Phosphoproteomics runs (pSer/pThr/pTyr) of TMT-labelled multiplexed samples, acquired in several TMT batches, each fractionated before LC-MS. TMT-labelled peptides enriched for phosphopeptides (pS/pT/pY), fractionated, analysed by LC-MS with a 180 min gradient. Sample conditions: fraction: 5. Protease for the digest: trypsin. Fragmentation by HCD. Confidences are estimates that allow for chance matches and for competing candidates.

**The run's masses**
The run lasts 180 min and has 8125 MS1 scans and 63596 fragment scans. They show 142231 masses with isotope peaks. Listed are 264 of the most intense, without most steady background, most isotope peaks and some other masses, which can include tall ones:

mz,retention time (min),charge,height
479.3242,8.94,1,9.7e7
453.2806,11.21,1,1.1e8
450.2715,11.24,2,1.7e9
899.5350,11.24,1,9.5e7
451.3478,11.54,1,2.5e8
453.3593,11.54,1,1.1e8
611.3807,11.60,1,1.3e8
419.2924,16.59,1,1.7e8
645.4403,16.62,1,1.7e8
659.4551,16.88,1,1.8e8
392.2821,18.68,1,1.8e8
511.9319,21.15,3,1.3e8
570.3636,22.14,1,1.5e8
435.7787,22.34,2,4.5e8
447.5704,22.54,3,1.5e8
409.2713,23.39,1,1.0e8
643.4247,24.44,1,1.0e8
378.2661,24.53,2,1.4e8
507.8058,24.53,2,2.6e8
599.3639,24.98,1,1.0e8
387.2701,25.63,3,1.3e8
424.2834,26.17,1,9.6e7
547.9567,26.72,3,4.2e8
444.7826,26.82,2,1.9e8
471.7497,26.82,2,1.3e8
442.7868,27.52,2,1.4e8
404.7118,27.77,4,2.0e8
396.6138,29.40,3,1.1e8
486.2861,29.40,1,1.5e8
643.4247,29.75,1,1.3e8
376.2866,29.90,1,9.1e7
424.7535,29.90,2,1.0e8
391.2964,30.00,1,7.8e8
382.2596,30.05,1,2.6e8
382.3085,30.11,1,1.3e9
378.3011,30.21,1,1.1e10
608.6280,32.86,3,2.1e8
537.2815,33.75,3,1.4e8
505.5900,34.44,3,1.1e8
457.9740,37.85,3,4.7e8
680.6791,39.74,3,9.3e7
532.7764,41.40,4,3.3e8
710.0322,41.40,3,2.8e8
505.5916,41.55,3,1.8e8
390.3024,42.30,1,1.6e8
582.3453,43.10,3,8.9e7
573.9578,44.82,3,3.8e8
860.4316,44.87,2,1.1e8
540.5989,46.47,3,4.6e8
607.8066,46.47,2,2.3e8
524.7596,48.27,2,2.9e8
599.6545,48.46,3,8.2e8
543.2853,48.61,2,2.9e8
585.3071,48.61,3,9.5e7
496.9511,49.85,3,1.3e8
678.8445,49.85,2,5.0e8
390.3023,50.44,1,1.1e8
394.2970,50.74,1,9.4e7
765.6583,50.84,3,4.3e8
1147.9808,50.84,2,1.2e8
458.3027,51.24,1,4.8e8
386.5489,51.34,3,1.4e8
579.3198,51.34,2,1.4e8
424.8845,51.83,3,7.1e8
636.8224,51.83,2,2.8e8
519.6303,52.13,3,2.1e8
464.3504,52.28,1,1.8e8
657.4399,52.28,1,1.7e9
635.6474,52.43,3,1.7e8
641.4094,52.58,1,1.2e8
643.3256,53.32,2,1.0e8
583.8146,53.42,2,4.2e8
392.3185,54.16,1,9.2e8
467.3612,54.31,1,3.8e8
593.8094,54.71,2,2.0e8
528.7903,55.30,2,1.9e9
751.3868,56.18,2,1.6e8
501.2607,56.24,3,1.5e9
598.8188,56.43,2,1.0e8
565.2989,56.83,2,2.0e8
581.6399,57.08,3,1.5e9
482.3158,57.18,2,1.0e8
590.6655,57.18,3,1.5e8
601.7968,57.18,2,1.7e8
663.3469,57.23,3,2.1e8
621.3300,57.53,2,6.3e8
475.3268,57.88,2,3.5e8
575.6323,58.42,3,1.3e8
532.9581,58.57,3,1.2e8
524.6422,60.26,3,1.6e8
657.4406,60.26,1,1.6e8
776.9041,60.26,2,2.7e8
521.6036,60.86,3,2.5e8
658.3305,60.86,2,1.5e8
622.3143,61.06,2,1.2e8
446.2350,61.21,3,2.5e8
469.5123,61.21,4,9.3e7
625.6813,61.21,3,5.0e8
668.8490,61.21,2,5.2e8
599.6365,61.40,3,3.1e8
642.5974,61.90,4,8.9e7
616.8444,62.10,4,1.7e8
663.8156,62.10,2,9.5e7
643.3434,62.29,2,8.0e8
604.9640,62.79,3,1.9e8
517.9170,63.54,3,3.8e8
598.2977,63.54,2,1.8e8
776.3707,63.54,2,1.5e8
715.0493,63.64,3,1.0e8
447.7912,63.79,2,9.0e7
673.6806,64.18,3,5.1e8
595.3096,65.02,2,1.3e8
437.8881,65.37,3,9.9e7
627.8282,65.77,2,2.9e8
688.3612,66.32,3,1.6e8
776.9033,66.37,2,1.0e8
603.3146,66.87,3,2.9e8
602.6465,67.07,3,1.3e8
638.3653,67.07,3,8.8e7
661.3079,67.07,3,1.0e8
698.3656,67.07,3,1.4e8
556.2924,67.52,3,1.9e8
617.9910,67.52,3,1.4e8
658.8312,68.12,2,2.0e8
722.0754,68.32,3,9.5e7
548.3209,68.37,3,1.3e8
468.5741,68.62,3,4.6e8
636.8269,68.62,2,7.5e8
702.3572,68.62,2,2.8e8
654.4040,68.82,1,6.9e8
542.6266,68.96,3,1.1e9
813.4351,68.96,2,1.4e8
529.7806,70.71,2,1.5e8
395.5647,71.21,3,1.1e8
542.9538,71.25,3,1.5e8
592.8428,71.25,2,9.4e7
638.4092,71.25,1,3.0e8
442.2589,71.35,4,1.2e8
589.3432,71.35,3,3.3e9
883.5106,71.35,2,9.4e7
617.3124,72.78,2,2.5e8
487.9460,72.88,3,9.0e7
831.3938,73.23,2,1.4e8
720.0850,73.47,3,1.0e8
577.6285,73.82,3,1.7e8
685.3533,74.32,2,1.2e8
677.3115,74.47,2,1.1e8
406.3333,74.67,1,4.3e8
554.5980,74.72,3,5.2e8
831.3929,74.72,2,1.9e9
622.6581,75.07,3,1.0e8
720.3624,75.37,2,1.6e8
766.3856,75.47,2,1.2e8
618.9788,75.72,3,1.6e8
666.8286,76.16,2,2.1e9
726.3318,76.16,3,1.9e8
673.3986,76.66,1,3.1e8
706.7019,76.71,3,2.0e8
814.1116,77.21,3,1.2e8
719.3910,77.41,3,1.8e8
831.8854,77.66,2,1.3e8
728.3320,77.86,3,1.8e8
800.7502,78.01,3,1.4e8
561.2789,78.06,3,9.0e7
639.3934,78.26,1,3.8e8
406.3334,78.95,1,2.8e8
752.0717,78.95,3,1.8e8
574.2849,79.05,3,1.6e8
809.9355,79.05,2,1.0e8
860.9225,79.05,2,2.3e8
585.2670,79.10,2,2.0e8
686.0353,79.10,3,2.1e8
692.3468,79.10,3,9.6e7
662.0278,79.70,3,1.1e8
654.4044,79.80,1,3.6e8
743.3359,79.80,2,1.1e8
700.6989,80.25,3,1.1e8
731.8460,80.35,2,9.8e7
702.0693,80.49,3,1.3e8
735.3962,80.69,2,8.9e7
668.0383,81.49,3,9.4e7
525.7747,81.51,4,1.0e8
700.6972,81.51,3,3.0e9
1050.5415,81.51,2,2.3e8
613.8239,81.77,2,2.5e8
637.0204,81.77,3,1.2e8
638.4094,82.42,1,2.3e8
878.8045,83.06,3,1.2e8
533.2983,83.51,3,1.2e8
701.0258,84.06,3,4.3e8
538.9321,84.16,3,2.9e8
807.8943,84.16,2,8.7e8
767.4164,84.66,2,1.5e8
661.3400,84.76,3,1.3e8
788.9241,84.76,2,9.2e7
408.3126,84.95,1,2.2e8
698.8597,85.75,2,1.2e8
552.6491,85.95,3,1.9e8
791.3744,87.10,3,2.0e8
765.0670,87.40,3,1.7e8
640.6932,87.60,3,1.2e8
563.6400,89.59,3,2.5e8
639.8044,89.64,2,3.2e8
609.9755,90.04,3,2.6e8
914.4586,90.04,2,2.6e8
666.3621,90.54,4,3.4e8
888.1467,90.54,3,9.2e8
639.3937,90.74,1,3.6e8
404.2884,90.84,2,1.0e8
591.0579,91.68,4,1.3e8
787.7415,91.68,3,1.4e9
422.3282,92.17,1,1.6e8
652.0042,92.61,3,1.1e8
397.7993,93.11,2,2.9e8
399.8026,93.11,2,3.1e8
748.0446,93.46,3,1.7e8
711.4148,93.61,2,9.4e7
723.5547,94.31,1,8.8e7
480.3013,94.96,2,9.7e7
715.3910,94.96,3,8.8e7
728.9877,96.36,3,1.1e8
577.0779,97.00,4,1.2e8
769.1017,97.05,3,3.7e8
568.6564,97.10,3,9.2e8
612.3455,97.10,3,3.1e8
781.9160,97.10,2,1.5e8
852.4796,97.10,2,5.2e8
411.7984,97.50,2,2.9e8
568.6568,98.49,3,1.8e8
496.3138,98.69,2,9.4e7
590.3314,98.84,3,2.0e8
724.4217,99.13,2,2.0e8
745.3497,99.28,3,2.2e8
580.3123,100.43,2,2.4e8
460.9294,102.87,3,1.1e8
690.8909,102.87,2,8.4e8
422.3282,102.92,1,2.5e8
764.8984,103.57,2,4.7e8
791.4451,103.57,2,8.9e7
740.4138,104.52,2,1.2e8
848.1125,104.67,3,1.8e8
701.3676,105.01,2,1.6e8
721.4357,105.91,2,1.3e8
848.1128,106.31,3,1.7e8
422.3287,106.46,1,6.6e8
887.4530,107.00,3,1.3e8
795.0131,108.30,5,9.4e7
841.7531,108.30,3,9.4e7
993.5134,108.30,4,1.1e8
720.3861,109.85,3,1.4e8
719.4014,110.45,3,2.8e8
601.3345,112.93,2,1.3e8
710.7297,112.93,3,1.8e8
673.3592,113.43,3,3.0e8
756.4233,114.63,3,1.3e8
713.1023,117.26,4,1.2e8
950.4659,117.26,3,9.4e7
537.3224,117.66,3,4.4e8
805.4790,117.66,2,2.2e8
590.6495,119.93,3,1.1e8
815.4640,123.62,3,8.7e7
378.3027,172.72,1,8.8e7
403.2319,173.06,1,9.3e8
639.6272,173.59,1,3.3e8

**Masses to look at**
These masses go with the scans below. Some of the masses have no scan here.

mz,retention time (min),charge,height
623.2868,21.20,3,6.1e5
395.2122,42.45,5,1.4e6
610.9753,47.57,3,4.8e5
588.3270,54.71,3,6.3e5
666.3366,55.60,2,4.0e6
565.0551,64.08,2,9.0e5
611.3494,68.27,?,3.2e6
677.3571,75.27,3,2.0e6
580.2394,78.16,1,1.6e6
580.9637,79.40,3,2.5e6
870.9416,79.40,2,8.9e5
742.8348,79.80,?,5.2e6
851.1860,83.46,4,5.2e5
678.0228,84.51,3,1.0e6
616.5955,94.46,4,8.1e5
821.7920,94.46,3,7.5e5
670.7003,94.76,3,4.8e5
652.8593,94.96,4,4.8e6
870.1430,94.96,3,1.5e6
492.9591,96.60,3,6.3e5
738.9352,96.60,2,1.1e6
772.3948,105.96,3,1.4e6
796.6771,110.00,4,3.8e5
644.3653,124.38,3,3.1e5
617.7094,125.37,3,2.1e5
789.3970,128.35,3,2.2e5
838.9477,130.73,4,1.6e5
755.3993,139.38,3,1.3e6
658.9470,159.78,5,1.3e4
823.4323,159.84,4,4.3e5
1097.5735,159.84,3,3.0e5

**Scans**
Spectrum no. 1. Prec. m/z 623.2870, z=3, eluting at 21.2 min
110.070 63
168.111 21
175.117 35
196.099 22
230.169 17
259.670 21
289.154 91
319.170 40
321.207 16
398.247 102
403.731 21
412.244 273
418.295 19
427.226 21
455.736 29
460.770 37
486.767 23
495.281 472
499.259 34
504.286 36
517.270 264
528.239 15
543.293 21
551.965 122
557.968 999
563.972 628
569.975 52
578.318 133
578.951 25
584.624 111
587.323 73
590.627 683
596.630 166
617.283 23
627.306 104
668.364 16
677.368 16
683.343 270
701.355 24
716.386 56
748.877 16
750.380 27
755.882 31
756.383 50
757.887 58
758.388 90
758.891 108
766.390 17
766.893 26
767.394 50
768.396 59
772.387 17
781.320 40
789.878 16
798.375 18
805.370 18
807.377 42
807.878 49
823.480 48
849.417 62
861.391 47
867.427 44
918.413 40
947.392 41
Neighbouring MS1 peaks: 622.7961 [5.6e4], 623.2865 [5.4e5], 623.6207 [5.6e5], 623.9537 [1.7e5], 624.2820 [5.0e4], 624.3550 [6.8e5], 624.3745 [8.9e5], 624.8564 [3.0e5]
Peak annotations:
  175.117 y1 +R
  319.170 y3 +GS
  517.270 y5 +PT
  781.320 y7 +PS(ph)
  259.670 b2(2+) +(tmtpro)-GR
  823.480 b5 +PAH
  412.244 b5(2+)
  460.770 b6(2+) +P
  499.259 y5-18
  683.343 y7-98
  947.392 y9-98
  403.731 b5-17(2+)
  495.281 b7-98(2+)
  627.306 b9-98(2+)
  798.375 b13-98(2+)
  590.627 precursor-98(3+)
  617.283 precursor-18(3+)
  110.070 Imm-H
Candidate: (tmtpro)-GRPAHPS(ph)PS(ph)PTGSR
Conf.: 0.98
Alternatives: none in contention

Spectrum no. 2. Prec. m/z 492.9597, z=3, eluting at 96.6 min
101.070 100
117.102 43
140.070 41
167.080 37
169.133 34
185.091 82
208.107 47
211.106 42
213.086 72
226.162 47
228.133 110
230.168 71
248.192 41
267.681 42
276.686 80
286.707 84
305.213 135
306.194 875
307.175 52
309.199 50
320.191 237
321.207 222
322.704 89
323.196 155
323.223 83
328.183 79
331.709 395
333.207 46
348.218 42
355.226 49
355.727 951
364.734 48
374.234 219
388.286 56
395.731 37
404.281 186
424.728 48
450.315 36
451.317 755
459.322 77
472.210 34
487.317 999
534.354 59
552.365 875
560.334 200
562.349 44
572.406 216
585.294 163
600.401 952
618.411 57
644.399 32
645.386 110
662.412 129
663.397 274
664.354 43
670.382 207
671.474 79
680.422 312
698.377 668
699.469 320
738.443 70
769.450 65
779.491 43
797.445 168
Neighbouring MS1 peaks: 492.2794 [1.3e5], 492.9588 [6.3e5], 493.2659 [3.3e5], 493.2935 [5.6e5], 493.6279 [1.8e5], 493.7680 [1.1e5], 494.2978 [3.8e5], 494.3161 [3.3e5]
Peak annotations:
  451.317 y1 +K(tmtpro)
  226.162 y1(2+)
  552.365 y2 +T
  276.686 y2(2+)
  680.422 y3 +Q
  779.491 y4 +V
  472.210 b1 +(tmtpro)-S(ph)
  585.294 b2 +L
  698.377 b3 +L
  797.445 b4 +V
  534.354 y2-18
  267.681 y2-18(2+)
  662.412 y3-18
  663.397 y3-17
  331.709 y3-18(2+)
  487.317 b2-98
  600.401 b3-98
  699.469 b4-98
  670.382 a3
  769.450 a4
  228.133 internal-VQ
  101.070 Imm-Q
  305.213 cleaved tag
Candidate: (tmtpro)-S(ph)LLVQTK(tmtpro)
Conf.: 0.99
Alternatives: none in contention

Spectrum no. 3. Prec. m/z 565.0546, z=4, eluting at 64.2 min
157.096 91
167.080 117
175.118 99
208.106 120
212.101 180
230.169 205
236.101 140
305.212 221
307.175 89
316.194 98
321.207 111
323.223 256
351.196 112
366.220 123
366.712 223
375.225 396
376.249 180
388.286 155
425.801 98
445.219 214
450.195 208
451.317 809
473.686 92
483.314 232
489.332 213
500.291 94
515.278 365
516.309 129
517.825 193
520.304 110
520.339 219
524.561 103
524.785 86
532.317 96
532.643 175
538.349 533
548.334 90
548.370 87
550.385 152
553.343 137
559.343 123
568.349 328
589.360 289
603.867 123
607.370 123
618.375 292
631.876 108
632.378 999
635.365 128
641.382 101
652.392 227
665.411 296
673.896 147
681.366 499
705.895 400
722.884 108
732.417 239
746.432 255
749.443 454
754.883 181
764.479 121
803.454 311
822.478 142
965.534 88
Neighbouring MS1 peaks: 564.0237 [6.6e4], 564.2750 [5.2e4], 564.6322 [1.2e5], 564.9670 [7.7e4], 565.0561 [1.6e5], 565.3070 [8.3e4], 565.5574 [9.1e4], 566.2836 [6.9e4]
Peak annotations:
  451.317 y1 +K(tmtpro)
  538.349 y2 +S
  652.392 y3 +N
  749.443 y4 +P
  375.225 y4(2+)
  425.801 b2(2+) +(tmtpro)-K(tmtpro)L
  483.314 b3(2+) +D
  681.366 b7(2+)
  754.883 b8(2+) +M(ox)
  520.339 y2-18
  635.365 y3-17
  732.417 y4-17
  366.220 y4-18(2+)
  366.712 y4-17(2+)
  517.825 b4-98(2+)
  568.349 b5-98(2+)
  603.867 b6-98(2+)
  632.378 b7-98(2+)
  705.895 b8-98(2+)
  212.101 internal-PN
  305.212 cleaved tag
Candidate: (tmtpro)-K(tmtpro)LDS(ph)TAGM(ox)PNSK(tmtpro)
Conf.: 0.95
Alternatives: none in contention

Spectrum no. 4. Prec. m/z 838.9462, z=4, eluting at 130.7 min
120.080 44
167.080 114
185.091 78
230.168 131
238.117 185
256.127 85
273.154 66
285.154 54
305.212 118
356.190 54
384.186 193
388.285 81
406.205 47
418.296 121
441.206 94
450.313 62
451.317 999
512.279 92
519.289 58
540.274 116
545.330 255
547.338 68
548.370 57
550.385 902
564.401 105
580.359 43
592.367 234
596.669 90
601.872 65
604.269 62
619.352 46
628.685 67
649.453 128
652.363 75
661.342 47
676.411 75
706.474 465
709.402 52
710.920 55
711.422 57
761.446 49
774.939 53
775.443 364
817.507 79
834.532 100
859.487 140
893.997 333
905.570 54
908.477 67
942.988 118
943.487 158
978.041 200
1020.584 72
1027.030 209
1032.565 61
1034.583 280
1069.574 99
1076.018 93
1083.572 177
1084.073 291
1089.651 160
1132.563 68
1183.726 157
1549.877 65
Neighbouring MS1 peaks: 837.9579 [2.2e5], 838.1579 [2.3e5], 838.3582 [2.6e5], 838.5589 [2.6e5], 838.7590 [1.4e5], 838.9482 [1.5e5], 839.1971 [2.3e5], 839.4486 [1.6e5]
Peak annotations:
  451.317 y1 +K(tmtpro)
  550.385 y2 +V
  649.453 y3 +V
  706.474 y4 +G
  834.532 y5 +Q
  905.570 y6 +A
  1089.651 y8 +PS
  545.330 y8(2+)
  601.872 y9(2+) +L
  418.296 b1 +(tmtpro)-L
  547.338 b2 +E
  1183.726 b5 +FGK(tmtpro)
  592.367 b5(2+)
  676.411 b7(2+) +PA
  908.477 b11(2+)
  1076.018 b14(2+) +S(ph)PA
  1132.563 b15(2+) +L
  817.507 y5-17
  710.920 b8-98(2+)
  1549.877 b9-98
  775.443 b9-98(2+)
  859.487 b11-98(2+)
  942.988 b12-98(2+)
  1027.030 b14-98(2+)
  1083.572 b15-98(2+)
  167.080 internal-PS-18
  185.091 internal-PS
  238.117 internal-PSA-18
  256.127 internal-PSA
  285.154 internal-QGV
  356.190 internal-AQGV
  384.186 internal-PSAQ
  441.206 internal-PSAQG
  540.274 internal-PSAQGV
  120.080 Imm-F
  305.212 cleaved tag
  711.422 b8-98(2+) 13C
  943.487 b12-98(2+) 13C
  1084.073 b15-98(2+) 13C
Candidate: (tmtpro)-LEFGK(tmtpro)PAS(ph)EPAS(ph)PALPSAQGVVK(tmtpro)
Conf.: 0.98
Alternatives: none in contention

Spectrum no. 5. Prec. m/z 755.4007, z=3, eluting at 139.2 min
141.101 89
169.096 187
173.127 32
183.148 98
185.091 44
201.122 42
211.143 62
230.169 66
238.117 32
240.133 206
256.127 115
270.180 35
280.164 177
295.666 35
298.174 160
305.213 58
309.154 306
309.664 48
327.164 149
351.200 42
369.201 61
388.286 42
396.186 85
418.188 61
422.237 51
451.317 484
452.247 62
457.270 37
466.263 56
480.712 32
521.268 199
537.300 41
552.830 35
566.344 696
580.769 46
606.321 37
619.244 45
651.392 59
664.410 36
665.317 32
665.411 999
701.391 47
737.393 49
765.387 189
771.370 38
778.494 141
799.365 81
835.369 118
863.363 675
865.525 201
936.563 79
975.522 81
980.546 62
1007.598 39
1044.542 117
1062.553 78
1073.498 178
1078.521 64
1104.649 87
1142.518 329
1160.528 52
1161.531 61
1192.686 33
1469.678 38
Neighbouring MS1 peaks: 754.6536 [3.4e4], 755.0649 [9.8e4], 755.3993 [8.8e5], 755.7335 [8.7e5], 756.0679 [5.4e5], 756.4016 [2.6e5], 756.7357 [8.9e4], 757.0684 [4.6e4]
Peak annotations:
  451.317 y1 +K(tmtpro)
  566.344 y2 +D
  665.411 y3 +V
  778.494 y4 +I
  865.525 y5 +S
  936.563 y6 +A
  1007.598 y7 +A
  1104.649 y8 +P
  552.830 y8(2+)
  452.247 b1 +(tmtpro)-M(ox)
  619.244 b2 +S(ph)
  863.363 b4 +PF
  1073.498 b6 +PL
  1160.528 b7 +S
  521.268 b2-98
  765.387 b4-98
  799.365 b4-64
  975.522 b6-98
  1062.553 b7-98
  1142.518 b7-18
  835.369 a4
  141.101 internal-PA-28
  169.096 internal-PA
  173.127 internal-LS-28
  183.148 internal-PL-28
  185.091 internal-SP
  201.122 internal-LS
  211.143 internal-PL
  238.117 internal-SPA-18
  240.133 internal-PAA
  256.127 internal-SPA
  280.164 internal-PLS-18
  298.174 internal-PLS
  327.164 internal-SPAA
  466.263 internal-PLSPA
  537.300 internal-PLSPAA
  305.213 cleaved tag
  1161.531 b7 13C
Candidate: (tmtpro)-M(ox)S(ph)PFPLSPAASIVDK(tmtpro)
Conf.: 0.99
Alternatives: none in contention

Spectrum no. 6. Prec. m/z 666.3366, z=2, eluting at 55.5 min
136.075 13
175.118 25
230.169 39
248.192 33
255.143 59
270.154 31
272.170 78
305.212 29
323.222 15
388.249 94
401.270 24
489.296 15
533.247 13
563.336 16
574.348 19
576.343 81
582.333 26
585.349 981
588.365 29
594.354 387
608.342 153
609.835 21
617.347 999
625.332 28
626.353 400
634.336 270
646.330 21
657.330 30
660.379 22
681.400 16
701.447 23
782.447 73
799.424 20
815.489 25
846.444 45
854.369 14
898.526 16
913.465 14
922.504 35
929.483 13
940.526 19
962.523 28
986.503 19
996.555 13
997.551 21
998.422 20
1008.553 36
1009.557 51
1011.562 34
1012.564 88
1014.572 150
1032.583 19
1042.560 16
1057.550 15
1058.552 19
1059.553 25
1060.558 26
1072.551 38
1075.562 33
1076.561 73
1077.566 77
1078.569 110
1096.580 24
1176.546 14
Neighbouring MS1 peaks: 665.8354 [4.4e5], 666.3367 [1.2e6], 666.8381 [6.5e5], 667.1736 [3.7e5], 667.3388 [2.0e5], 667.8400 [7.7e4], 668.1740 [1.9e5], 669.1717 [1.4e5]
Peak annotations:
  175.118 y1 +R
  272.170 y2 +P
  533.247 y4 +NM(ox)
  646.330 y5 +I
  846.444 y7 +TV
  799.424 b4
  913.465 b5 +N
  255.143 y2-17
  582.333 y5-64
  681.400 y6-64
  782.447 y7-64
  489.296 b2-98
  588.365 b3-98
  701.447 b4-98
  815.489 b5-98
  962.523 b6-98
  617.347 precursor-98(2+)
  634.336 precursor-64(2+)
  657.330 precursor-18(2+)
  305.212 cleaved tag
Candidate: (tmtpro)-T(ph)TVINM(ox)PR
Conf.: 0.98
Alternatives: none in contention

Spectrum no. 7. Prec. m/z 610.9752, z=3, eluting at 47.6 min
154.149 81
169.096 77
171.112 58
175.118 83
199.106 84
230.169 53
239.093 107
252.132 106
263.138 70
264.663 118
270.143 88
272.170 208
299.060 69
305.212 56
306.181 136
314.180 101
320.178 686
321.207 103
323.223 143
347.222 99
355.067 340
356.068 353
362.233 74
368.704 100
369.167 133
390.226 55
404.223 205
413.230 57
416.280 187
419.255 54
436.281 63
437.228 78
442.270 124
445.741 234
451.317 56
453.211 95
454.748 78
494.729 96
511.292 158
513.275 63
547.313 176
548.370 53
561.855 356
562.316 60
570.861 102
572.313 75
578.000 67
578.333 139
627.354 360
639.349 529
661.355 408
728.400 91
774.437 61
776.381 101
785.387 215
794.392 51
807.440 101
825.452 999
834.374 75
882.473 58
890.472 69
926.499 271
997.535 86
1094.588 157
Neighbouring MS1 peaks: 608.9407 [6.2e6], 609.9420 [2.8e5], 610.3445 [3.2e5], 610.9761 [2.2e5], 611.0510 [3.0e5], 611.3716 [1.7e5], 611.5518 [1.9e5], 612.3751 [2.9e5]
Peak annotations:
  175.118 y1 +R
  627.354 y5
  314.180 y5(2+)
  728.400 y6 +T
  825.452 y7 +P
  413.230 y7(2+)
  926.499 y8 +T
  997.535 y9 +A
  1094.588 y10 +P
  442.270 b1 +(tmtpro)-H
  369.167 b3(2+) +S(ph)Q
  834.374 b4 +P
  453.211 b5(2+) +A
  513.275 y4-17
  511.292 b2-98
  639.349 b3-98
  320.178 b3-98(2+)
  368.704 b4-98(2+)
  807.440 b5-98
  404.223 b5-98(2+)
  454.748 b6-98(2+)
  494.729 b6-18(2+)
  169.096 internal-PA
  171.112 internal-TP-28
  199.106 internal-TP
  252.132 internal-PAT-18
  270.143 internal-PAT
  305.212 cleaved tag
Candidate: (tmtpro)-HS(ph)QPATPTPLQNR
Conf.: 0.98
Alternatives: none in contention

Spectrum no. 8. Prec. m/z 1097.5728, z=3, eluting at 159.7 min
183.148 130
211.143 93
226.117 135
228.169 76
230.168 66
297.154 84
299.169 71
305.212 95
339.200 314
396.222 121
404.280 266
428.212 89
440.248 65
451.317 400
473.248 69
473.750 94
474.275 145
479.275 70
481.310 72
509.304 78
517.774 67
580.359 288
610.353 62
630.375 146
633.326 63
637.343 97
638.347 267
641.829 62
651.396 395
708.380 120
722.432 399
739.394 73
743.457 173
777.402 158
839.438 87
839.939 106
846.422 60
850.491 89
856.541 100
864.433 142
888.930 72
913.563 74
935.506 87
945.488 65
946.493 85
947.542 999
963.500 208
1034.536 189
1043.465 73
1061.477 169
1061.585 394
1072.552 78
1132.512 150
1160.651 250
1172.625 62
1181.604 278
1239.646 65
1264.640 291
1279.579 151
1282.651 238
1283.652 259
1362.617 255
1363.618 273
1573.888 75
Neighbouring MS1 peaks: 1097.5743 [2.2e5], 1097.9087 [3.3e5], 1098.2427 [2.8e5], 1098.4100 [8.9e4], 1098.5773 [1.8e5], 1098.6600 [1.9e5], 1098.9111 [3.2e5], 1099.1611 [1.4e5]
Peak annotations:
  451.317 y1 +K(tmtpro)
  580.359 y2 +E
  651.396 y3 +A
  722.432 y4 +A
  850.491 y5 +Q
  947.542 y6 +P
  474.275 y6(2+)
  1061.585 y7 +N
  1160.651 y8 +V
  479.275 b2 +(tmtpro)-SS
  637.343 b4 +GT
  708.380 b5 +A
  1061.477 b8 +S(ph)SV
  1132.512 b9 +A
  1279.579 b10 +F
  1283.652 y21-17(2+)
  777.402 b6-98
  864.433 b7-98
  963.500 b8-98
  1043.465 b8-18
  1034.536 b9-98
  1181.604 b10-98
  1282.651 b11-98
  1362.617 b11-18
  183.148 internal-PL-28
  211.143 internal-PL
  226.117 internal-PQ
  297.154 internal-PQA
  299.169 internal-LQG
  339.200 internal-PLQ
  396.222 internal-PLQG
  428.212 internal-QGLE
  440.248 internal-TPLQ
  509.304 internal-PLQGL
  638.347 internal-PLQGLE
  305.212 cleaved tag
  1363.618 b11-18 13C
Candidate: (tmtpro)-SSGTAS(ph)SVAFTPLQGLEIVNPQAAEK(tmtpro)
Conf.: 0.95
Alternatives: (tmtpro)-SSGTASS(ph)VAFTPLQGLEIVNPQAAEK(tmtpro) (0.05)
Positional isomers that this scan does not fully resolve.

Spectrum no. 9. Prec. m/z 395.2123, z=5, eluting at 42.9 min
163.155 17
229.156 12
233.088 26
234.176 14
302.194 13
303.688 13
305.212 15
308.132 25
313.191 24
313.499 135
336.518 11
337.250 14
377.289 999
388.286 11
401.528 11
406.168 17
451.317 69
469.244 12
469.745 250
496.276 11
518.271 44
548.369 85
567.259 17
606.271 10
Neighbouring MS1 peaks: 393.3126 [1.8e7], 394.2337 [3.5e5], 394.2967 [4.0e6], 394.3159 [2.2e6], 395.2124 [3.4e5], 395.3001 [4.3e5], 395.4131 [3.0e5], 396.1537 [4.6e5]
Peak annotations:
  451.317 y1 +K(tmtpro)
  548.369 y2 +P
  567.259 b6(2+)
  469.745 b5-98(2+)
  518.271 b6-98(2+)
  305.212 cleaved tag
Candidate: (tmtpro)-RRT(ph)AS(ph)PPPPPK(tmtpro)
Conf.: 0.65
Alternatives: none in contention

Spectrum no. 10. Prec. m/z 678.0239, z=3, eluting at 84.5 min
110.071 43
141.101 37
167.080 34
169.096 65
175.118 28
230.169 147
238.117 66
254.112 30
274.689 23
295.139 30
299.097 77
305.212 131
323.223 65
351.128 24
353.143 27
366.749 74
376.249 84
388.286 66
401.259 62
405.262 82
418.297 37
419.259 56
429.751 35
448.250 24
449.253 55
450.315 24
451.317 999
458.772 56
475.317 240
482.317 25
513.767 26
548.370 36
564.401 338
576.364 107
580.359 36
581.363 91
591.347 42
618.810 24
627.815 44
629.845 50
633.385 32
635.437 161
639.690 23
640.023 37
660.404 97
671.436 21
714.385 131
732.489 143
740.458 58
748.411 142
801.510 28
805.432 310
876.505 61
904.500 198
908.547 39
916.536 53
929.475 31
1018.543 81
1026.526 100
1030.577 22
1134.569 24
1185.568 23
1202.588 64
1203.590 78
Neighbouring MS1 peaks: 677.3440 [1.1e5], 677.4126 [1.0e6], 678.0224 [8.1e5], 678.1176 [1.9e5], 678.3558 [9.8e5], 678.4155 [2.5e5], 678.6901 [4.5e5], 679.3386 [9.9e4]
Peak annotations:
  451.317 y1 +K(tmtpro)
  564.401 y2 +L
  635.437 y3 +A
  732.489 y4 +P
  366.749 y4(2+)
  376.249 b1 +(tmtpro)-A
  475.317 b2 +V
  576.364 b3 +T
  633.385 b4 +G
  748.411 b5 +D
  805.432 b6 +G
  904.500 b7 +V
  1018.543 b8 +N
  801.510 y5-98
  401.259 y5-98(2+)
  916.536 y6-98
  458.772 y6-98(2+)
  1030.577 y7-98
  1202.588 b10-98
  548.370 a3
  876.505 a7
  141.101 internal-PA-28
  169.096 internal-PA
  305.212 cleaved tag
  1203.590 b10-98 13C
Candidate: (tmtpro)-AVTGDGVNDS(ph)PALK(tmtpro)
Conf.: 0.99
Alternatives: none in contention

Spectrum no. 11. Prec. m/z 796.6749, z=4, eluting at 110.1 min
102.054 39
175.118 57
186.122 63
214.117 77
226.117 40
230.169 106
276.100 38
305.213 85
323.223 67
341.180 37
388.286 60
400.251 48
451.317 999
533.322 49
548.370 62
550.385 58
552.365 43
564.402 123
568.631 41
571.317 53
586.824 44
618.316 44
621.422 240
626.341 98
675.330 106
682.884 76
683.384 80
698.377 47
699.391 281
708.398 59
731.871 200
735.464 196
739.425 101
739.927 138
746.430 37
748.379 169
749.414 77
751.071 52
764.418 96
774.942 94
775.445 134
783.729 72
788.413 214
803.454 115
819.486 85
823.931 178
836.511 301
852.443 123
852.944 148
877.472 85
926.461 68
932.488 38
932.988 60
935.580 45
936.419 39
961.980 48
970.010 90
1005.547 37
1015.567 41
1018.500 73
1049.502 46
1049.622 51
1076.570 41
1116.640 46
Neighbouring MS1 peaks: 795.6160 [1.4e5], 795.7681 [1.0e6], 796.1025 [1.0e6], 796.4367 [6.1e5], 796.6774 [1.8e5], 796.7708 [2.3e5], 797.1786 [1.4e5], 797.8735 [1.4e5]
Peak annotations:
  451.317 y1 +K(tmtpro)
  564.402 y2 +I
  621.422 y3 +G
  735.464 y4 +N
  836.511 y5 +T
  935.580 y6 +V
  1049.622 y7 +N
  1005.547 b3 +(tmtpro)-TK(tmtpro)S(ph)
  675.330 b6(2+) +NDD
  731.871 b7(2+) +L
  788.413 b8(2+) +L
  823.931 b9(2+) +A
  852.443 b10(2+) +G
  1018.500 b14(2+)
  819.486 y5-17
  626.341 b6-98(2+)
  682.884 b7-98(2+)
  739.425 b8-98(2+)
  774.942 b9-98(2+)
  803.454 b10-98(2+)
  186.122 internal-VN-28
  214.117 internal-VN
  276.100 internal-AGM(ox)
  305.213 cleaved tag
  683.384 b7-98(2+) 13C
  739.927 b8-98(2+) 13C
  775.445 b9-98(2+) 13C
  852.944 b10(2+) 13C
Candidate: (tmtpro)-TK(tmtpro)S(ph)NDDLLAGM(ox)AGGVNVTNGIK(tmtpro)
Conf.: 0.60
Alternatives: (tmtpro)-T(ph)K(tmtpro)SNDDLLAGM(ox)AGGVNVTNGIK(tmtpro) (0.30)
Positional isomers that this scan does not fully resolve.

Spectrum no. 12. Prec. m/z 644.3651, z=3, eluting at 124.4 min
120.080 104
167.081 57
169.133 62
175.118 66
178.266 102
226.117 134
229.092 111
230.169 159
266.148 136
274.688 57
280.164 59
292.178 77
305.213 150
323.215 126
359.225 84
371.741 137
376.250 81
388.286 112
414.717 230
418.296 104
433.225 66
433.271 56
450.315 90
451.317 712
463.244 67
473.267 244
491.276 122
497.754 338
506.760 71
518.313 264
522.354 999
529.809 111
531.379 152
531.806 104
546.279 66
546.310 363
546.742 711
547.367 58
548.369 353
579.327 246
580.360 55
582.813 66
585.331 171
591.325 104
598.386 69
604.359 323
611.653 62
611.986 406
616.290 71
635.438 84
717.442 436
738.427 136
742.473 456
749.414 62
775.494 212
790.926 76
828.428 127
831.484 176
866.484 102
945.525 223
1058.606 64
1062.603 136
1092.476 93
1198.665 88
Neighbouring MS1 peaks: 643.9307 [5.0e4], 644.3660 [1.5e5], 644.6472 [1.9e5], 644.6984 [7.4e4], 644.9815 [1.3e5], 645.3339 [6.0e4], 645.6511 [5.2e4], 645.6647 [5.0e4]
Peak annotations:
  451.317 y1 +K(tmtpro)
  522.354 y2 +A
  635.438 y3 +I
  376.250 b1 +(tmtpro)-A
  491.276 b2 +D
  604.359 b3 +L
  717.442 b4 +I
  831.484 b5 +N
  945.525 b6 +N
  1058.606 b7 +L
  775.494 y5-98
  473.267 b2-18
  1198.665 b9-98
  305.213 cleaved tag
Candidate: (tmtpro)-ADLINNLGT(ph)IAK(tmtpro)
Conf.: 0.99
Alternatives: none in contention

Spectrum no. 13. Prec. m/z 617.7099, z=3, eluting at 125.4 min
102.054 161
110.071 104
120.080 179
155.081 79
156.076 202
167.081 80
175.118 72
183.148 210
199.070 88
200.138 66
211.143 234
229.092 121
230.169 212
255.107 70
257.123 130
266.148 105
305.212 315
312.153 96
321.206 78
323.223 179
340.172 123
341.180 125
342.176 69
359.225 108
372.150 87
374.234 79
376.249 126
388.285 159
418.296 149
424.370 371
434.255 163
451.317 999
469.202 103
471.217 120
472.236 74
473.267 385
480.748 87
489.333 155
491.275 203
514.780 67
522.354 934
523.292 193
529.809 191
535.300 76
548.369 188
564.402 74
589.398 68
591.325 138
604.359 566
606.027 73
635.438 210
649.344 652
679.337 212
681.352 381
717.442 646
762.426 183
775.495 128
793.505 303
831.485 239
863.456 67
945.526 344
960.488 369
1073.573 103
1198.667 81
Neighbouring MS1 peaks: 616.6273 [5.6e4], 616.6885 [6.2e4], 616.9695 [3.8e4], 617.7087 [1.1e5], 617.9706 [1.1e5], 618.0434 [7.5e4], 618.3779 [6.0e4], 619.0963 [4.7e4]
Relative to scan 12, the neutral mass is about 79.97 Da lighter. Recurring here: that scan's b2, b3, b4, b5, b6, y1, y2 and y3.
Peak annotations:
  451.317 y1 +K(tmtpro)
  522.354 y2 +A
  635.438 y3 +I
  793.505 y5 +GT
  376.249 b1 +(tmtpro)-A
  491.275 b2 +D
  604.359 b3 +L
  717.442 b4 +I
  831.485 b5 +N
  945.526 b6 +N
  775.495 y5-18
  473.267 b2-18
  1198.667 b9-18
  342.176 internal-INN
  305.212 cleaved tag
Candidate: (tmtpro)-ADLINNLGTIAK(tmtpro)
Conf.: 0.99
Alternatives: none in contention

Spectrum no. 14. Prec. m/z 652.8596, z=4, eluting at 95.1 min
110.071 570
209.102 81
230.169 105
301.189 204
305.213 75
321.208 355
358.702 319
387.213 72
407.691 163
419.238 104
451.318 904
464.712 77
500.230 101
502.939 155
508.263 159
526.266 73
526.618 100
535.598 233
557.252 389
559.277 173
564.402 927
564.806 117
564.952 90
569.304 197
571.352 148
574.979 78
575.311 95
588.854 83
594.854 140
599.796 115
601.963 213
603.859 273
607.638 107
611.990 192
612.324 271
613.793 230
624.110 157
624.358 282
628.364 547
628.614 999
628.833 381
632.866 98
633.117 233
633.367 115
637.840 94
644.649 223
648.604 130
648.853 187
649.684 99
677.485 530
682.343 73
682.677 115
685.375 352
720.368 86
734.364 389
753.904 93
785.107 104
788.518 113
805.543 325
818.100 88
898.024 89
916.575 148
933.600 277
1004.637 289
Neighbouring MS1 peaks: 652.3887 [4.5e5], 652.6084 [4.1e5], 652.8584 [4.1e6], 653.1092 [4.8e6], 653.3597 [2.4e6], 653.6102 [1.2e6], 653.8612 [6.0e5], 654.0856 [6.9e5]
Peak annotations:
  451.318 y1 +K(tmtpro)
  564.402 y2 +L
  677.485 y3 +L
  805.543 y4 +Q
  933.600 y5 +Q
  1004.637 y6 +A
  571.352 y7(2+) +H
  898.024 y14(2+)
  407.691 b4(2+)
  464.712 b6(2+) +GG
  500.230 b7(2+) +A
  557.252 b8(2+) +N
  613.793 b9(2+) +I
  734.364 b11(2+) +QL
  535.598 b12(3+) +H
  559.277 b13(3+) +A
  601.963 b14(3+) +Q
  644.649 b15(3+) +Q
  682.343 b16(3+) +L
  788.518 y4-17
  916.575 y5-17
  301.189 b3-98(2+)
  358.702 b4-98(2+)
  387.213 b5-98(2+)
  508.263 b8-98(2+)
  564.806 b9-98(2+)
  628.833 b10-98(2+)
  685.375 b11-98(2+)
  753.904 b12-98(2+)
  628.364 precursor-98(4+)
  648.604 precursor-17(4+)
  209.102 internal-HA
  110.071 Imm-H
  305.213 cleaved tag
  628.614 precursor-98(4+) 13C
  648.853 precursor-17(4+) 13C
  682.677 b16(3+) 13C
Candidate: (tmtpro)-RAS(ph)DGGANIQLHAQQLLK(tmtpro)
Conf.: 0.98
Alternatives: none in contention

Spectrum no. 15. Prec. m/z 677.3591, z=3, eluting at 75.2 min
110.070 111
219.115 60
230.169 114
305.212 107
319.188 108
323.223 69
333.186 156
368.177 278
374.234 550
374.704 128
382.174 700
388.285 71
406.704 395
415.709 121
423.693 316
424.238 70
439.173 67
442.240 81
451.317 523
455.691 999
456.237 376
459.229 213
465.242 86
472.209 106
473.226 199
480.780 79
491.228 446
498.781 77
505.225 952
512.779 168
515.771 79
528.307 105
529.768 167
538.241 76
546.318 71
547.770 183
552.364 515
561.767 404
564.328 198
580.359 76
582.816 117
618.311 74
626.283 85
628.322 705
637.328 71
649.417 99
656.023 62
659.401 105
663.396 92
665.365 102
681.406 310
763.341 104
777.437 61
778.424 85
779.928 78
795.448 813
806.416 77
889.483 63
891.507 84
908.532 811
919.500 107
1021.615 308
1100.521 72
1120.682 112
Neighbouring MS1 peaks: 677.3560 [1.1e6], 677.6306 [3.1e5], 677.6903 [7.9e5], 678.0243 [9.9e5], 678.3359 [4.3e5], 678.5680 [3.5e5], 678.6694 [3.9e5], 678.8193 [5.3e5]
Peak annotations:
  451.317 y1 +K(tmtpro)
  552.364 y2 +T
  795.448 y4 +DQ
  908.532 y5 +L
  1021.615 y6 +I
  1120.682 y7 +V
  779.928 y11(2+)
  472.209 b1 +(tmtpro)-S(ph)
  626.283 b3 +PG
  763.341 b4 +H
  382.174 b4(2+)
  455.691 b5(2+) +M(ox)
  505.225 b6(2+) +V
  561.767 b7(2+) +I
  618.311 b8(2+) +L
  663.396 y3-17
  777.437 y4-18
  778.424 y4-17
  891.507 y5-17
  528.307 b3-98
  665.365 b4-98
  333.186 b4-98(2+)
  406.704 b5-98(2+)
  456.237 b6-98(2+)
  512.779 b7-98(2+)
  656.023 precursor-64(3+)
  439.173 internal-PGHM(ox)
  538.241 internal-PGHM(ox)V
  110.070 Imm-H
  305.212 cleaved tag
Candidate: (tmtpro)-S(ph)PGHM(ox)VILDQTK(tmtpro)
Conf.: 0.99
Alternatives: none in contention

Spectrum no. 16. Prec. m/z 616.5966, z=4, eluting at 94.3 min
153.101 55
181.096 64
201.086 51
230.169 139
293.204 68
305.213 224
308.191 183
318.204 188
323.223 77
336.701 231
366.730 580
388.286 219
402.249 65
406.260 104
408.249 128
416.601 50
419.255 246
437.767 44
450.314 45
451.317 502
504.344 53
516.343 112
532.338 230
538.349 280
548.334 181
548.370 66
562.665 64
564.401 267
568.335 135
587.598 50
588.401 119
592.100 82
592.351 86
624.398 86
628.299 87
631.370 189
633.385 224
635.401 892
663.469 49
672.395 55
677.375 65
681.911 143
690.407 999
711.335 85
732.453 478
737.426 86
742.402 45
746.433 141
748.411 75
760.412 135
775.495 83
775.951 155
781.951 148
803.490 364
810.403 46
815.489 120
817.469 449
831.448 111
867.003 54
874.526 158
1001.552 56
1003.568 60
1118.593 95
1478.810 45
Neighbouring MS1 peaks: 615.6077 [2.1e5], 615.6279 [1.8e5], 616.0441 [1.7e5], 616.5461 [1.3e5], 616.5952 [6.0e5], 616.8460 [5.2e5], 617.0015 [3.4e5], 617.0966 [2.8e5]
Peak annotations:
  451.317 y1 +K(tmtpro)
  538.349 y2 +S
  635.401 y3 +P
  318.204 y3(2+)
  732.453 y4 +P
  366.730 y4(2+)
  419.255 b1 +(tmtpro)-N
  532.338 b2 +L
  633.385 b3 +T
  690.407 b4 +G
  803.490 b5 +L
  874.526 b6 +A
  1003.568 b7 +E
  1118.593 b8 +D
  775.951 b9(2+) +K(tmtpro)
  815.489 y5-98
  408.249 y5-98(2+)
  624.398 y6-98(2+)
  681.911 y7-98(2+)
  746.433 y8-98(2+)
  781.951 y9-98(2+)
  867.003 y11-98(2+)
  672.395 b4-18
  817.469 b10-98(2+)
  504.344 a2
  775.495 a5
  592.100 precursor-98(4+)
  201.086 internal-AE
  548.334 internal-DK(tmtpro)
  677.375 internal-EDK(tmtpro)
  748.411 internal-AEDK(tmtpro)
  305.213 cleaved tag
  592.351 precursor-98(4+) 13C
Candidate: (tmtpro)-NLTGLAEDK(tmtpro)T(ph)PPSK(tmtpro)
Conf.: 0.99
Alternatives: none in contention

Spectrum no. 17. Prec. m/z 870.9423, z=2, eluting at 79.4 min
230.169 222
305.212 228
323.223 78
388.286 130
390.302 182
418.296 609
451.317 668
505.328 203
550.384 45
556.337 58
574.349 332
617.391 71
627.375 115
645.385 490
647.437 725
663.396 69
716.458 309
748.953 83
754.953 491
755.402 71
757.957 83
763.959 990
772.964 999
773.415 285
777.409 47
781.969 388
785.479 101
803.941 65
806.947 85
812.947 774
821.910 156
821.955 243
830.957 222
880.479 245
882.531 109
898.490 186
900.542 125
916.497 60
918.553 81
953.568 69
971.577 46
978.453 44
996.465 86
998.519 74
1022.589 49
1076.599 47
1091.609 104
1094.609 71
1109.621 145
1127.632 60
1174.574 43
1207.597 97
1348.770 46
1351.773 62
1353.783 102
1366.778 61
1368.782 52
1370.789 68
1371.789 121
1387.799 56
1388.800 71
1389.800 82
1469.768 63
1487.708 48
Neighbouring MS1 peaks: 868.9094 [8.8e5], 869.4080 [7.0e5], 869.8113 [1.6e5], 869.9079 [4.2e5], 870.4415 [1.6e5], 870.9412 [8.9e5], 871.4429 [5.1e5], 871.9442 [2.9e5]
Peak annotations:
  451.317 y1 +K(tmtpro)
  550.384 y2 +V
  647.437 y3 +P
  998.519 y6 +PSS(ph)
  418.296 b1 +(tmtpro)-I
  505.328 b2 +S
  716.458 y4-98
  900.542 y6-98
  971.577 y7-98
  574.349 b3-98
  645.385 b4-98
  996.465 b7-98
  390.302 a1
  821.955 precursor-98(2+)
  305.212 cleaved tag
Candidate: (tmtpro)-ISS(ph)APSS(ph)PVK(tmtpro)
Conf.: 0.95
Alternatives: none in contention

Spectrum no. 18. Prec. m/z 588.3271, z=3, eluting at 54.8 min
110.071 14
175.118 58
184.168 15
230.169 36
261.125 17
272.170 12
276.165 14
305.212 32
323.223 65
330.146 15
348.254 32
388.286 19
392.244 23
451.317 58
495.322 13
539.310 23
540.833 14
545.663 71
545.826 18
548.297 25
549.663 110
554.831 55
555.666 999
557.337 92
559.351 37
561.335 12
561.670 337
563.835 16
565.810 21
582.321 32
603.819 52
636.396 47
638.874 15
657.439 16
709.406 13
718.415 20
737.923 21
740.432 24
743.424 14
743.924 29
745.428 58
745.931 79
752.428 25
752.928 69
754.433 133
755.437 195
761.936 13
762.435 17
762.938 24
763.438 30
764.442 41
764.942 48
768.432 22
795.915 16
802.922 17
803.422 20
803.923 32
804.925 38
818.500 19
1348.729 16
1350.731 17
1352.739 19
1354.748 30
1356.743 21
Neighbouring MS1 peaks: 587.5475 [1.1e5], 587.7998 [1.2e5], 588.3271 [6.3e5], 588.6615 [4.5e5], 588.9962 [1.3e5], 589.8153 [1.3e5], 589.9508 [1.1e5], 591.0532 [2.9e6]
Peak annotations:
  175.118 y1 +R
  276.165 y2 +T
  557.337 y5 +PAL
  495.322 y6(2+) +K(tmtpro)
  559.351 y7(2+) +Q
  392.244 b1 +(tmtpro)-S
  603.819 b5(2+)
  548.297 b3-98
  554.831 b5-98(2+)
  638.874 b7-98(2+)
  555.666 precursor-98(3+)
  582.321 precursor-18(3+)
  305.212 cleaved tag
Candidate: (tmtpro)-SSS(ph)QK(tmtpro)PALTR
Conf.: 0.45
Alternatives: (tmtpro)-SS(ph)SQK(tmtpro)PALTR (0.45)
Positional isomers that this scan does not fully resolve.

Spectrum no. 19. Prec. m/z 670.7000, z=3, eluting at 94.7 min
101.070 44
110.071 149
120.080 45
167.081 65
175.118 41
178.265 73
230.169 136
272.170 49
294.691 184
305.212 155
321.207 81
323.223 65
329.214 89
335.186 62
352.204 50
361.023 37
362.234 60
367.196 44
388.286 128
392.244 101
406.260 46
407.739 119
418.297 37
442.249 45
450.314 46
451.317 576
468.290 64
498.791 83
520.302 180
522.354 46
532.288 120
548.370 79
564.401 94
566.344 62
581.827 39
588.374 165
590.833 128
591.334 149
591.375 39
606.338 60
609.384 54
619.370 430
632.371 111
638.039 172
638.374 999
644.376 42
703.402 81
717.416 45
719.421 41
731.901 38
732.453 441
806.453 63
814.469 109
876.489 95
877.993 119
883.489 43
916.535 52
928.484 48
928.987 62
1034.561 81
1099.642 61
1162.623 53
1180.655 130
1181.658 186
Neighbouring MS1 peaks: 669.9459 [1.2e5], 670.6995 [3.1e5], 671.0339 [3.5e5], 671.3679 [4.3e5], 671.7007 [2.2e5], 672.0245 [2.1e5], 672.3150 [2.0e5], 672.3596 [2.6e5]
Peak annotations:
  451.317 y1 +K(tmtpro)
  588.374 y2 +H
  294.691 y2(2+)
  717.416 y3 +E
  814.469 y4 +P
  407.739 y4(2+)
  392.244 b1 +(tmtpro)-S
  520.302 b2 +Q
  619.370 b3 +V
  732.453 b4 +L
  916.535 b6 +PS
  883.489 y5-98
  442.249 y5-98(2+)
  498.791 y6-98(2+)
  1180.655 y8-98
  590.833 y8-98(2+)
  591.375 a3
  638.039 precursor-98(3+)
  101.070 Imm-Q
  110.071 Imm-H
  305.212 cleaved tag
  591.334 y8-98(2+) 13C
  1181.658 y8-98 13C
Candidate: (tmtpro)-SQVLPSLS(ph)PEHK(tmtpro)
Conf.: 0.99
Alternatives: none in contention

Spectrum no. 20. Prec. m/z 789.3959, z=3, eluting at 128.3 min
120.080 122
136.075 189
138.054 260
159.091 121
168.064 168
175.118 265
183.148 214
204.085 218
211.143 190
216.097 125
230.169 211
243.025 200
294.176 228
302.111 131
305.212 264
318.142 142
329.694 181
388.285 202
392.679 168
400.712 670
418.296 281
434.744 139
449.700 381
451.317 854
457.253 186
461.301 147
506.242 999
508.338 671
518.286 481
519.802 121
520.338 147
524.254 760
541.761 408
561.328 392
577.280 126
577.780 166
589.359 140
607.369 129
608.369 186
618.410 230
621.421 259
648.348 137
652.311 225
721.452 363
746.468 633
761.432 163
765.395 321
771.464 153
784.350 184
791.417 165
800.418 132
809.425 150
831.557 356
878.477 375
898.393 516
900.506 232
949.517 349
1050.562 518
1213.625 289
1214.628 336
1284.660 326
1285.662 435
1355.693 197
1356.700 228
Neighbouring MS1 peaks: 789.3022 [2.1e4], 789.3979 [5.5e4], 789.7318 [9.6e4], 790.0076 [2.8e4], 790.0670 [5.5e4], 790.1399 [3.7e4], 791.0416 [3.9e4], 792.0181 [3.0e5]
Peak annotations:
  175.118 y1 +R
  524.254 y4 +PHD
  652.311 y5 +Q
  765.395 y6 +L
  878.477 y7 +L
  949.517 y8 +A
  1050.562 y9 +T
  1213.625 y10 +Y
  1284.660 y11 +A
  1355.693 y12 +A
  784.350 b5
  898.393 b6 +N
  506.242 y4-18
  318.142 y5-17(2+)
  518.286 b3-98
  800.418 b6-98
  136.075 Imm-Y
  305.212 cleaved tag
  1214.628 y10 13C
  1285.662 y11 13C
  1356.700 y12 13C
Candidate: (tmtpro)-SGS(ph)PANLAAYTALLQPHDR
Conf.: 0.90
Alternatives: (tmtpro)-S(ph)GSPANLAAYTALLQPHDR (0.10)
Positional isomers that this scan does not fully resolve.

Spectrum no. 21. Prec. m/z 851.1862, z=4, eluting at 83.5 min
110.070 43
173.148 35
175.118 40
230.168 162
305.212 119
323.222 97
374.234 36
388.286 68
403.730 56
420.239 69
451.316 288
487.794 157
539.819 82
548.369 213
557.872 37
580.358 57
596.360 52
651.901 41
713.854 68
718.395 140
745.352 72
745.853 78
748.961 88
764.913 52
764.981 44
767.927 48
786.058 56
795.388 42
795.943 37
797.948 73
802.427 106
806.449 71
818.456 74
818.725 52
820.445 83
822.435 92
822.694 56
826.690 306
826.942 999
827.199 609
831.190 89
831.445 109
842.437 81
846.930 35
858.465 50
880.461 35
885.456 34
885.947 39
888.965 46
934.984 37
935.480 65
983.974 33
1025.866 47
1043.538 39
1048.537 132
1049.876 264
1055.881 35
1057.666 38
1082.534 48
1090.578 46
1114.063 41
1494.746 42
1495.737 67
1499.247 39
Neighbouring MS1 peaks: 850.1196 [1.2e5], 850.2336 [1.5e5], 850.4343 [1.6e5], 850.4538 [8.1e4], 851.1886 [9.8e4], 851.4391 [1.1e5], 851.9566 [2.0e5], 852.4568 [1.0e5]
Peak annotations:
  451.316 y1 +K(tmtpro)
  764.913 y7(2+)
  822.435 y8(2+) +D
  983.974 y11(2+) +VGS(ph)
  420.239 b1 +(tmtpro)-D
  539.819 b4(2+) +K(tmtpro)PE
  596.360 b5(2+) +I
  718.395 b7(2+) +ED
  767.927 b8(2+) +V
  885.456 y10-98(2+)
  934.984 y11-98(2+)
  826.690 precursor-98(4+)
  846.930 precursor-17(4+)
  305.212 cleaved tag
  826.942 precursor-98(4+) 13C
  827.199 precursor-98(4+) 13C2
  935.480 y11-98(2+) 13C
Candidate: (tmtpro)-DK(tmtpro)PEIEDVGS(ph)DEEEEEK(tmtpro)K(tmtpro)
Conf.: 0.90
Alternatives: none in contention

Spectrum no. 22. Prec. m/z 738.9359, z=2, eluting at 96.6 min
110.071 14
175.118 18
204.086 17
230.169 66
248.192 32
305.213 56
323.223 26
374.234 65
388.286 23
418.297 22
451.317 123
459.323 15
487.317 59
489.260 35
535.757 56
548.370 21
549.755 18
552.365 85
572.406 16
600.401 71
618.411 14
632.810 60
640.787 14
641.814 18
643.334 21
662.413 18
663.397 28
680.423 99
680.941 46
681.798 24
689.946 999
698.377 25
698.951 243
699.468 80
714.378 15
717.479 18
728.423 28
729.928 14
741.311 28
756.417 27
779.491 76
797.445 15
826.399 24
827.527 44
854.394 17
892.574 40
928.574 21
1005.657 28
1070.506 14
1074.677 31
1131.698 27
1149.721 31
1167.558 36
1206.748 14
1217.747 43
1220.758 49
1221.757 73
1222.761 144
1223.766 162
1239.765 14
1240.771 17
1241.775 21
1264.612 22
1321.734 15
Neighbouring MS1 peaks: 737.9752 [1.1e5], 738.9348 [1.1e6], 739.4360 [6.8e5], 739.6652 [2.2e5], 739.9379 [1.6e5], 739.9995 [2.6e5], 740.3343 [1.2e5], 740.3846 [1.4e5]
The same neutral mass as scan 2, in a different charge state and at about the same time. Recurring here: scan 2's b3, b4, y1, y2, y3 and y4.
Peak annotations:
  451.317 y1 +K(tmtpro)
  552.365 y2 +T
  680.423 y3 +Q
  779.491 y4 +V
  892.574 y5 +L
  1005.657 y6 +L
  698.377 b3 +(tmtpro)-S(ph)LL
  797.445 b4 +V
  662.413 y3-18
  663.397 y3-17
  487.317 b2-98
  600.401 b3-98
  699.468 b4-98
  827.527 b5-98
  928.574 b6-98
  689.946 precursor-98(2+)
  729.928 precursor-18(2+)
  305.213 cleaved tag
Candidate: (tmtpro)-S(ph)LLVQTK(tmtpro)
Conf.: 0.99
Alternatives: none in contention

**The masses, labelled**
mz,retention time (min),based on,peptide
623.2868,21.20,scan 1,(tmtpro)-GRPAHPS(ph)PS(ph)PTGSR
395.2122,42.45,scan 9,(tmtpro)-RRT(ph)AS(ph)PPPPPK(tmtpro) (uncertain)
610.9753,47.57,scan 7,(tmtpro)-HS(ph)QPATPTPLQNR
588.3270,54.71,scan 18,(tmtpro)-SSS(ph)QK(tmtpro)PALTR (site uncertain)
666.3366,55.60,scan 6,(tmtpro)-T(ph)TVINM(ox)PR
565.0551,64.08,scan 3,(tmtpro)-K(tmtpro)LDS(ph)TAGM(ox)PNSK(tmtpro)
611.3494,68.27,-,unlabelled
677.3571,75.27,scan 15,(tmtpro)-S(ph)PGHM(ox)VILDQTK(tmtpro)
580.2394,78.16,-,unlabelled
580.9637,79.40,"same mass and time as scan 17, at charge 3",(tmtpro)-ISS(ph)APSS(ph)PVK(tmtpro)
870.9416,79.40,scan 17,(tmtpro)-ISS(ph)APSS(ph)PVK(tmtpro)
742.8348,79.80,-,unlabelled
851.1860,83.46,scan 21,(tmtpro)-DK(tmtpro)PEIEDVGS(ph)DEEEEEK(tmtpro)K(tmtpro)
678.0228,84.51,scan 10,(tmtpro)-AVTGDGVNDS(ph)PALK(tmtpro)
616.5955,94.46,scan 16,(tmtpro)-NLTGLAEDK(tmtpro)T(ph)PPSK(tmtpro)
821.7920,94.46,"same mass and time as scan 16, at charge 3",(tmtpro)-NLTGLAEDK(tmtpro)T(ph)PPSK(tmtpro)
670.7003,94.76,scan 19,(tmtpro)-SQVLPSLS(ph)PEHK(tmtpro)
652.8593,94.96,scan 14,(tmtpro)-RAS(ph)DGGANIQLHAQQLLK(tmtpro)
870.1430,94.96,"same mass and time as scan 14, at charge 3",(tmtpro)-RAS(ph)DGGANIQLHAQQLLK(tmtpro)
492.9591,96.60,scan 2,(tmtpro)-S(ph)LLVQTK(tmtpro)
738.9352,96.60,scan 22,(tmtpro)-S(ph)LLVQTK(tmtpro)
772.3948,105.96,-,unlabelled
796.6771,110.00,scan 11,(tmtpro)-TK(tmtpro)S(ph)NDDLLAGM(ox)AGGVNVTNGIK(tmtpro) (site uncertain)
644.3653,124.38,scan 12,(tmtpro)-ADLINNLGT(ph)IAK(tmtpro)
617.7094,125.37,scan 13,(tmtpro)-ADLINNLGTIAK(tmtpro)
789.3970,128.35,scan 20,(tmtpro)-SGS(ph)PANLAAYTALLQPHDR (site uncertain)
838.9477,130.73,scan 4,(tmtpro)-LEFGK(tmtpro)PAS(ph)EPAS(ph)PALPSAQGVVK(tmtpro)
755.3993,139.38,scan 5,(tmtpro)-M(ox)S(ph)PFPLSPAASIVDK(tmtpro)
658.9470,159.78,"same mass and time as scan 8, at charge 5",(tmtpro)-SSGTAS(ph)SVAFTPLQGLEIVNPQAAEK(tmtpro) (site uncertain)
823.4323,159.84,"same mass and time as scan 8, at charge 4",(tmtpro)-SSGTAS(ph)SVAFTPLQGLEIVNPQAAEK(tmtpro) (site uncertain)
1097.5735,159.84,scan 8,(tmtpro)-SSGTAS(ph)SVAFTPLQGLEIVNPQAAEK(tmtpro) (site uncertain)